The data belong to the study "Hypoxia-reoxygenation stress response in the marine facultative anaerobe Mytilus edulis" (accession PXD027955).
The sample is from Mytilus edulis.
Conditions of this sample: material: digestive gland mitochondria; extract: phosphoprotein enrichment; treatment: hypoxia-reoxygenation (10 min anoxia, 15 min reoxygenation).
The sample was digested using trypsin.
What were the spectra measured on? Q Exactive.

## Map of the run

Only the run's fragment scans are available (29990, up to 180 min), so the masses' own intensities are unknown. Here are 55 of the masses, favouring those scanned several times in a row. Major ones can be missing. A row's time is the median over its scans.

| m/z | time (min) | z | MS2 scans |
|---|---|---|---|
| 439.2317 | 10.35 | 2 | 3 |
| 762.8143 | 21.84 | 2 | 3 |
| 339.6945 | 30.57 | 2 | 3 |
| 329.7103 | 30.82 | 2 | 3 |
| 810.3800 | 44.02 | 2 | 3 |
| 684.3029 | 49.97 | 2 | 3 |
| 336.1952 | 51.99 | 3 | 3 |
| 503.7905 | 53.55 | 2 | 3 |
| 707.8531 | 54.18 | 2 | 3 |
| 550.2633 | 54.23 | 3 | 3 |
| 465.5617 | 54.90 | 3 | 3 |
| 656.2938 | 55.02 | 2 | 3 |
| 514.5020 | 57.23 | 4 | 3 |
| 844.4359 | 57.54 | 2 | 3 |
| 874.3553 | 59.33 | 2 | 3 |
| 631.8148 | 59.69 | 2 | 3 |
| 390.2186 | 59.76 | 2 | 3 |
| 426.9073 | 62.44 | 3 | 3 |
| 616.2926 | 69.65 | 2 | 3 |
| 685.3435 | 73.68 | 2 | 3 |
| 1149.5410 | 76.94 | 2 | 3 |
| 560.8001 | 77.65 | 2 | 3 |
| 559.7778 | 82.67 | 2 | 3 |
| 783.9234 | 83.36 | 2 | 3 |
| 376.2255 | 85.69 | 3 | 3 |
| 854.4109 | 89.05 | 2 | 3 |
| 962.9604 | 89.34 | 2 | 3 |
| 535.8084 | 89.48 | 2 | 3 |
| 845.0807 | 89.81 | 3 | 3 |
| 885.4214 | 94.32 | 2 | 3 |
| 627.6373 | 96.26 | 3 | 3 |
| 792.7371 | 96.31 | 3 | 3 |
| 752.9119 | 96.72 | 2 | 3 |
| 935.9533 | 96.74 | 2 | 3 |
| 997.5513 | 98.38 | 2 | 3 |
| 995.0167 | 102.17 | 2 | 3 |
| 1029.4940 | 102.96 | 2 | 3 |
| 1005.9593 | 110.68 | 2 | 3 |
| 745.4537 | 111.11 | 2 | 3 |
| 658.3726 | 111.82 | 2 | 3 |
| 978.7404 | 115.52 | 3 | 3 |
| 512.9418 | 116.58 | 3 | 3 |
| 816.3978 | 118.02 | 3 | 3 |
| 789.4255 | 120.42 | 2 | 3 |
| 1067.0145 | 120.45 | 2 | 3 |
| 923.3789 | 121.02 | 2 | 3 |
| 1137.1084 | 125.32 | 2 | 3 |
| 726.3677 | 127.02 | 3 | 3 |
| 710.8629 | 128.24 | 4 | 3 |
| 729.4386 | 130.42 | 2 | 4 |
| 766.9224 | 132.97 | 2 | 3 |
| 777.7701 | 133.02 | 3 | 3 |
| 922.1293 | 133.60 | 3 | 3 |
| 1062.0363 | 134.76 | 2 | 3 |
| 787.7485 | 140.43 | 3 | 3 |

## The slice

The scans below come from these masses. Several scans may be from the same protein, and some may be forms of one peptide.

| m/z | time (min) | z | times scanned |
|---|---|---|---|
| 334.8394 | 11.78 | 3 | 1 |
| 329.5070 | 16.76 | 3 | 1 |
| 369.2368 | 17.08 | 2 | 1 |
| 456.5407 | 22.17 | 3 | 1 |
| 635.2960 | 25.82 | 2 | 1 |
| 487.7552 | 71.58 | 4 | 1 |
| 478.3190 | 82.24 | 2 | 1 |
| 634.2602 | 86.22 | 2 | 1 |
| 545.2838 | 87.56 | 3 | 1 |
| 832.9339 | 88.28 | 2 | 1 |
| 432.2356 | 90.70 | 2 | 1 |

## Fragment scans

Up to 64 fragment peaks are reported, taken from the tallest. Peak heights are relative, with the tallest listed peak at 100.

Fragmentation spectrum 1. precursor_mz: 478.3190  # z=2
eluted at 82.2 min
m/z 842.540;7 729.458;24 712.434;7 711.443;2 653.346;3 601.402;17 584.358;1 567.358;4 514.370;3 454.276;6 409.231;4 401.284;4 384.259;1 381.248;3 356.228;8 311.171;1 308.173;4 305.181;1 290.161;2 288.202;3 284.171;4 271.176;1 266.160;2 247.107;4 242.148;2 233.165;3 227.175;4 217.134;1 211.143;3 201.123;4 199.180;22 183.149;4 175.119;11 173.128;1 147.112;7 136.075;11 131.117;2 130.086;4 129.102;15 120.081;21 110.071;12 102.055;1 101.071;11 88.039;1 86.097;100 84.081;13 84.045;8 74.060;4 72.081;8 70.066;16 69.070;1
What each peak is: 86.097: imm L/I | 729.458: y6 | 199.180: a2 | 601.402: y5 | 101.071: imm Q | 175.119: y1 | 84.045: imm Q-NH3 | 356.228: y6-H2O^2+ | 712.434: y6-NH3 | 842.540: y7 | 401.284: y3 | 227.175: b2 | 201.123: internal SI | 514.370: y4 | 288.202: y2 | 711.443: y6-H2O | 242.148: internal LQ | 384.259: y3-NH3 | 271.176: y2-NH3 | 173.128: internal SI-CO
Candidates:
* ILQSILLR - 99%
From: MLYCD (MEDL_38634, A0A8S3T4U9)

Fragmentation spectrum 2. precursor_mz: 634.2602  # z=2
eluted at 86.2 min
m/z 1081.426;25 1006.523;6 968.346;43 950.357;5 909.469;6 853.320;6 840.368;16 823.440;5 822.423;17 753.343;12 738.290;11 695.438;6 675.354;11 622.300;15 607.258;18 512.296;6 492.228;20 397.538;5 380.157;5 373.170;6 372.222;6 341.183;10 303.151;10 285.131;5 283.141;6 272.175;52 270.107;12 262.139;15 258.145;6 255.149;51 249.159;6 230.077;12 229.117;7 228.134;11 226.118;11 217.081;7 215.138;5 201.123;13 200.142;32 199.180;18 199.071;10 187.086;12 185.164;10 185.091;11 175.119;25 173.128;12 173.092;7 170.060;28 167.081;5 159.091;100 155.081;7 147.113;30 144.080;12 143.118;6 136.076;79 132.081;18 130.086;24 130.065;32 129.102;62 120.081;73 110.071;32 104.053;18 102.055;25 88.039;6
What each peak is: 159.091: imm W | 129.102: y1-H2O | 272.175: a2 | 968.346: y8 | 147.113: y1 | 102.055: imm E | 1081.426: y9 | 130.086: y1-NH3 | 492.228: y4 | 104.053: imm M | 607.258: y5 | 262.139: y2 | 738.290: y6 | 88.039: imm D | 373.170: y3-H2O | 853.320: y7 | 950.357: y8-H2O
Candidates:
* WLDDMDTEDK - 99%
From: Anion exchange protein (MEDL_18533, A0A8S3R493)

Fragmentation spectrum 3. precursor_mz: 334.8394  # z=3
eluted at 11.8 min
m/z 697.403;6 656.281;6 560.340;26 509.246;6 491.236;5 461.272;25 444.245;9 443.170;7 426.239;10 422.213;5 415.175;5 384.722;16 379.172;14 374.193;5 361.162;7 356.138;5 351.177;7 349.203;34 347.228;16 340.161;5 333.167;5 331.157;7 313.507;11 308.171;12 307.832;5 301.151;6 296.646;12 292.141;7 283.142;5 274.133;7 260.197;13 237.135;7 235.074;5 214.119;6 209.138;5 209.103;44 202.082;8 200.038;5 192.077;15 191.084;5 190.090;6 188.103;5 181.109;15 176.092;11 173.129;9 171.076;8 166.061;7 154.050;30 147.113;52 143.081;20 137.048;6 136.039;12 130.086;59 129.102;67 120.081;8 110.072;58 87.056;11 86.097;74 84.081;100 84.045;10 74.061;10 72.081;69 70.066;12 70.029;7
What each peak is: 84.081: imm K-NH3 | 86.097: imm L/I | 72.081: imm V | 129.102: y1-H2O | 130.086: y1-NH3 | 110.072: imm H | 147.113: y1 | 209.103: internal AH | 349.203: y6^2+ | 560.340: y5 | 461.272: y4 | 384.722: y7^2+ | 347.228: y3 | 181.109: internal AH-CO | 379.172: b4-CH4SO | 260.197: y2 | 308.171: internal AHV | 87.056: imm N | 313.507: p-CH4SO^3+ | 74.061: y1^2+ | 444.245: y4-NH3 | 171.076: b2-CH4SO | 202.082: internal NS | 443.170: b4 | 351.177: internal HVN | 237.135: internal HV | 301.151: internal VNS | 697.403: y6 | 214.119: internal VN | 656.281: b6 | 415.175: a4 | 235.074: b2 | 209.138: internal HV-CO | 422.213: internal AHVN | 356.138: internal M[Oxidation]AH | 283.142: internal VNS-H2O
Candidates:
* SM[Oxidation]AHVNSLK - 95%
From: Anion exchange protein (MEDL_18533, A0A8S3R493)

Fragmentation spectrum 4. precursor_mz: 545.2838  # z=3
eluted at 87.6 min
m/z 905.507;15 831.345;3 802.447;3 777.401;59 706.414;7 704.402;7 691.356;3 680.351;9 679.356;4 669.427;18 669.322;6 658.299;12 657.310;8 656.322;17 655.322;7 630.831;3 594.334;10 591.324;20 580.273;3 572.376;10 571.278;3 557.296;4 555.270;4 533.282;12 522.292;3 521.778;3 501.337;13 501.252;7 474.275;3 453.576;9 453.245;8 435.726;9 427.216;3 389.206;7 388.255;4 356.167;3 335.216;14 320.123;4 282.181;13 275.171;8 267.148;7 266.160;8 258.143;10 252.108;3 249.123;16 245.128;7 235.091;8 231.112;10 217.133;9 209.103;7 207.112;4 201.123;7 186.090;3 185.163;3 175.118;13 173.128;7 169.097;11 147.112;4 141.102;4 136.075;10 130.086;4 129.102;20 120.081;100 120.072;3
What each peak is: 120.081: imm F | 777.401: y7 | 249.123: a2 | 905.507: y8 | 175.118: y1 | 533.282: y5 | 217.133: internal FP-CO | 680.351: y6 | 453.245: y8^2+ | 266.160: internal HK | 267.148: y5^2+ | 209.103: internal AH | 245.128: internal FP | 389.206: y7^2+ | 679.356: y12^2+ | 557.296: y10^2+ | 630.831: y11^2+ | 356.167: b3-H2O | 571.278: b10-NH3^2+ | 521.778: y9^2+
Candidates:
* EFPFAHKPFGFGPR - 90%
From: Cytochrome P450 (MEDL_65489, A0A8S3VK68)

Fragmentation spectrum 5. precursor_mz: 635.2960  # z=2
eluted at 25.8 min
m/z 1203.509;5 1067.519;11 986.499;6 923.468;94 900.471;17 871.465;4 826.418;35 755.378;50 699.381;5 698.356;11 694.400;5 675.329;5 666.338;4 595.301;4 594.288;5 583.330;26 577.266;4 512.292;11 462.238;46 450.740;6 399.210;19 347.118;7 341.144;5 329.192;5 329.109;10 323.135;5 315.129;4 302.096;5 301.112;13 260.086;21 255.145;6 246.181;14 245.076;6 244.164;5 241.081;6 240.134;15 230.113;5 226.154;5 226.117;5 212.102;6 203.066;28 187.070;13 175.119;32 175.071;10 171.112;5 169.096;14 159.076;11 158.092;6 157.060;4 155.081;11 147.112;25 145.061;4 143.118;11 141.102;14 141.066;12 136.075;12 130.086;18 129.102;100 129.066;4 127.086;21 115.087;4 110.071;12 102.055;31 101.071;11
What each peak is: 923.468: y9 | 755.378: y7 | 462.238: y9^2+ | 826.418: y8 | 175.119: y1 | 203.066: b2 | 583.330: y5 | 260.086: b3 | 399.210: y3 | 169.096: internal PA | 141.102: internal PA-CO | 187.070: internal DA | 110.071: imm H | 159.076: internal DA-CO | 512.292: y4 | 101.071: internal AG-CO | 1067.519: y11 | 698.356: y6 | 175.071: a2 | 329.109: b4-H2O | 347.118: b4 | 158.092: y1-NH3 | 341.144: internal PAGD | 226.117: internal PAG | 315.129: internal AGDA | 129.066: internal AG | 145.061: internal GS
Candidates:
* SDGSPAGDAISHR - 99%
From: Anion exchange protein (MEDL_18533, A0A8S3R493)

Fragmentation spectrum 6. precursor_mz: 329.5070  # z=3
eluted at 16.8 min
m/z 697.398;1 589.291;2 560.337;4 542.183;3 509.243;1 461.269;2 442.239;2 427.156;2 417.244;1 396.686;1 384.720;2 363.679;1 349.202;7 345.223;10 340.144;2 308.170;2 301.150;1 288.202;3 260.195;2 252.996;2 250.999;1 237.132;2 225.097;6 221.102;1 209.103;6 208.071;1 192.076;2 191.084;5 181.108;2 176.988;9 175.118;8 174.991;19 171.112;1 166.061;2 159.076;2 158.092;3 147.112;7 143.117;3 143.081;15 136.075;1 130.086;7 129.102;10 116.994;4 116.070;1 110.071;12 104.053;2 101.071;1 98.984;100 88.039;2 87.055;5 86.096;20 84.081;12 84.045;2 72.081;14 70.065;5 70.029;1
Compared with scan 3, this peptide measures about 16.00 Da lighter. Shared peaks include scan 3's y1, y2, y4, y5, y6, y6^2+ and y7^2+.
What each peak is: 86.096: imm L/I | 72.081: imm V | 84.081: imm K-NH3 | 110.071: imm H | 129.102: y1-H2O | 147.112: y1 | 349.202: y6^2+ | 130.086: y1-NH3 | 87.055: imm N | 191.084: a2 | 560.337: y5 | 384.720: y7^2+ | 461.269: y4 | 104.053: imm M | 308.170: internal AHV | 340.144: internal MAH | 260.195: y2 | 697.398: y6 | 301.150: internal VNS
Candidates:
* SMAHVNSLK - 99%
From: Anion exchange protein (MEDL_18533, A0A8S3R493)

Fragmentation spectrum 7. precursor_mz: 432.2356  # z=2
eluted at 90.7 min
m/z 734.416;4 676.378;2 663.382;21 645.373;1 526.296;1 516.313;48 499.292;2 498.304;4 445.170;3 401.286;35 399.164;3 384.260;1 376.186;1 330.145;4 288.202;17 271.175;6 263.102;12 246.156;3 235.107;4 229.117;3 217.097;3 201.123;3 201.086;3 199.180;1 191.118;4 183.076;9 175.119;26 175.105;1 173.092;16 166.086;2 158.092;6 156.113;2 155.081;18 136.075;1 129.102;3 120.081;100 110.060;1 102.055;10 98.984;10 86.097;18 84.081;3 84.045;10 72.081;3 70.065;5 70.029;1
What each peak is: 120.081: imm F | 516.313: y4 | 401.286: y3 | 175.119: y1 | 663.382: y5 | 86.097: imm L/I | 288.202: y2 | 173.092: a2 | 263.102: internal FD | 84.045: imm E-H2O | 102.055: a1 | 183.076: b2-H2O | 271.175: y2-NH3 | 158.092: y1-NH3 | 235.107: internal FD-CO | 498.304: y4-H2O | 330.145: b3-H2O | 734.416: y6 | 201.086: b2 | 201.123: internal DL-CO | 229.117: internal DL | 445.170: b4-H2O | 376.186: internal FDL | 384.260: y3-NH3 | 645.373: y5-H2O
Candidates:
* EAFDLLR - 50%
* EAFDILR - 50%
Leucine and isoleucine cannot be told apart here.
From: SPG11 (MEDL_29914, A0A8S3S4V5)

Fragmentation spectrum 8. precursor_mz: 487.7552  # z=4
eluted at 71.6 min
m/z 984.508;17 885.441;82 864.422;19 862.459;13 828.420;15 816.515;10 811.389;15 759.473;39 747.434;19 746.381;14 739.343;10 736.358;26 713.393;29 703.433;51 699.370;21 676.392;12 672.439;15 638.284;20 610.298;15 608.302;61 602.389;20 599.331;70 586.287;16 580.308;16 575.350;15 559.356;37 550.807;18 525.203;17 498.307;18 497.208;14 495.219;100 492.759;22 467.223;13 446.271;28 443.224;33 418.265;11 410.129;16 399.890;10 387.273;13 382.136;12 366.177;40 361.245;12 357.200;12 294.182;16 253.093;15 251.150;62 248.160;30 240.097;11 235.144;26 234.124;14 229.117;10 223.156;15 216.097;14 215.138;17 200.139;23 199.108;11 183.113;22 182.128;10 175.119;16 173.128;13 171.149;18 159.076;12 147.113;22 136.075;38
What each peak is: 495.219: b4 | 885.441: y8 | 251.150: b2 | 608.302: b5 | 366.177: b3 | 443.224: y8^2+ | 248.160: y2 | 713.393: y6 | 736.358: b6 | 147.113: y1 | 492.759: y9^2+ | 864.422: b7 | 498.307: y4 | 215.138: internal LT | 984.508: y9 | 580.308: a5 | 223.156: a2 | 828.420: y7 | 811.389: y7-NH3 | 253.093: internal HD | 216.097: internal SQ | 467.223: a4 | 382.136: internal HDE | 357.200: y6^2+ | 361.245: y3
Candidates:
* LHDEIQQVVGDSQHLTK isolated at M+1 - 99%
From: Cytochrome P450 (MEDL_65489, A0A8S3VK68)

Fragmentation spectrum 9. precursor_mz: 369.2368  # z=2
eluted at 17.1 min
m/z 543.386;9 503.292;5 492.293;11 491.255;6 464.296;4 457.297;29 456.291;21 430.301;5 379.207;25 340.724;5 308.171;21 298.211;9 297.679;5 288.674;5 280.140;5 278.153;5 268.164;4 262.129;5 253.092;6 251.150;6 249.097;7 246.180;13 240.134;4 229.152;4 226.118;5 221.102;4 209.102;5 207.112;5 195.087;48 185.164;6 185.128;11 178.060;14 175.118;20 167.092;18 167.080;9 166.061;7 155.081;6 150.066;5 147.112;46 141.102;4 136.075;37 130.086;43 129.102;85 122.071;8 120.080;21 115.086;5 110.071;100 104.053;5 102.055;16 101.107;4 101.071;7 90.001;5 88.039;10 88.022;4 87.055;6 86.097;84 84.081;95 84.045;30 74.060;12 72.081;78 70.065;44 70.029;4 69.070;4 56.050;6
What each peak is: no ion series assigned
Candidates: not identified

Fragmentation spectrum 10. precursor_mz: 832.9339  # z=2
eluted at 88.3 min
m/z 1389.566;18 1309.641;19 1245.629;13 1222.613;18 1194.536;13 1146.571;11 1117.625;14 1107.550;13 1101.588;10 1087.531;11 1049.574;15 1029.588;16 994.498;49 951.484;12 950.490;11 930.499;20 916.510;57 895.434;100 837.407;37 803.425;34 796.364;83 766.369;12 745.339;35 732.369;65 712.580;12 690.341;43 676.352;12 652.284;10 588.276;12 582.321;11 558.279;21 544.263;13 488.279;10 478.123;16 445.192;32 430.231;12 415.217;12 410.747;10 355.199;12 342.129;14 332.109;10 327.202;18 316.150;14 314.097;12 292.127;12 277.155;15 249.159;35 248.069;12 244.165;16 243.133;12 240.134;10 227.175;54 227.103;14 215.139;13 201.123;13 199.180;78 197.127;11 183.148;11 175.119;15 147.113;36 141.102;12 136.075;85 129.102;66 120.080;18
What each peak is: 895.434: y8 | 136.075: imm Y | 796.364: y7 | 199.180: a2 | 129.102: y1-H2O | 732.369: y7-CH4SO | 227.175: b2 | 994.498: y9 | 147.113: y1 | 445.192: internal LESD | 558.279: b5 | 930.499: y9-CH4SO | 1309.641: y12 | 1222.613: y11 | 327.202: y3-CH4SO | 244.165: y2 | 316.150: internal SDL | 314.097: internal ESD-H2O | 415.217: internal SDLV | 332.109: internal ESD
Candidates:
* ILESDLVVGGYQM[Oxidation]PK - 99%
From: Cytochrome P450 (MEDL_65489, A0A8S3VK68)

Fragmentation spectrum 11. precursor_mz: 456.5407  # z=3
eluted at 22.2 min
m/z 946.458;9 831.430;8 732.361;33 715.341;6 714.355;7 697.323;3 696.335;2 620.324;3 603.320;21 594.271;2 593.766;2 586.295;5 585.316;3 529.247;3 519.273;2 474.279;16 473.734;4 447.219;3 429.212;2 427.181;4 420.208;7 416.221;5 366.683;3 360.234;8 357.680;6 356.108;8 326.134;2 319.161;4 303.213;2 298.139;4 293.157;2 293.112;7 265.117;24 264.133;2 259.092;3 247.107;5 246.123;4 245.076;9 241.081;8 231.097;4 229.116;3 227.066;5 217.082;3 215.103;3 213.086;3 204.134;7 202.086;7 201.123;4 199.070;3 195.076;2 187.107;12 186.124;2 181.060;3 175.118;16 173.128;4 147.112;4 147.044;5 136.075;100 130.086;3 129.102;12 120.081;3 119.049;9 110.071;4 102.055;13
What each peak is: 136.075: imm Y | 732.361: y6 | 265.117: a2 | 603.320: y5 | 474.279: y4 | 175.118: y1 | 102.055: imm E | 187.107: internal DV-CO | 245.076: internal ED | 946.458: y8 | 831.430: y7 | 360.234: y3 | 241.081: internal EE-H2O | 293.112: b2 | 714.355: y6-H2O | 715.341: y6-NH3 | 357.680: y6-H2O^2+ | 227.066: internal ED-H2O | 416.221: y7^2+ | 586.295: y5-NH3 | 231.097: internal EE-CO | 473.734: y8^2+ | 201.123: internal VE-CO | 529.247: y9-H2O^2+ | 217.082: internal ED-CO | 366.683: y6^2+ | 259.092: internal EE | 229.116: internal VE | 215.103: internal DV | 186.124: internal GK | 429.212: internal ENGK | 303.213: y2 | 594.271: y10-H2O^2+ M+1 | 293.157: y5-H2O^2+ | 593.766: y10-H2O^2+
Candidates:
* YEEDVEENGKR - 99%
From: Anion exchange protein (MEDL_18533, A0A8S3R493)

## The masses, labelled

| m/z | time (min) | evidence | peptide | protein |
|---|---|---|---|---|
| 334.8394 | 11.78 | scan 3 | SM[Oxidation]AHVNSLK | Anion exchange protein (A0A8S3R493) |
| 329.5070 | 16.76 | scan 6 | SMAHVNSLK | Anion exchange protein (A0A8S3R493) |
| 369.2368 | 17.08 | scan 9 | no label | - |
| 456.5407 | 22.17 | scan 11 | YEEDVEENGKR | Anion exchange protein (A0A8S3R493) |
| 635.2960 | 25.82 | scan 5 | SDGSPAGDAISHR | Anion exchange protein (A0A8S3R493) |
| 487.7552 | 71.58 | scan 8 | LHDEIQQVVGDSQHLTK isolated at M+1 | Cytochrome P450 (A0A8S3VK68) |
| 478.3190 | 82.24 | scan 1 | ILQSILLR | MLYCD (A0A8S3T4U9) |
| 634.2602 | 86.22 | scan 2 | WLDDMDTEDK | Anion exchange protein (A0A8S3R493) |
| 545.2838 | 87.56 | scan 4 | EFPFAHKPFGFGPR | Cytochrome P450 (A0A8S3VK68) |
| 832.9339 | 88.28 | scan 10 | ILESDLVVGGYQM[Oxidation]PK | Cytochrome P450 (A0A8S3VK68) |
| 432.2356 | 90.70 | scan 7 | EAFDLLR (I or L uncertain) | SPG11 (A0A8S3S4V5) |

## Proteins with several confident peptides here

- Scans 2, 3, 5, 6 and 11: 4 peptides of Anion exchange protein (MEDL_18533, A0A8S3R493). These scans cover residues 7-19, 68-78, 772-780 and 916-925 of its 1028 residues.
- Scans 4, 8 and 10: 3 peptides of Cytochrome P450 (MEDL_65489, A0A8S3VK68). These scans cover residues 306-322, 352-366 and 408-421 of its 477 residues.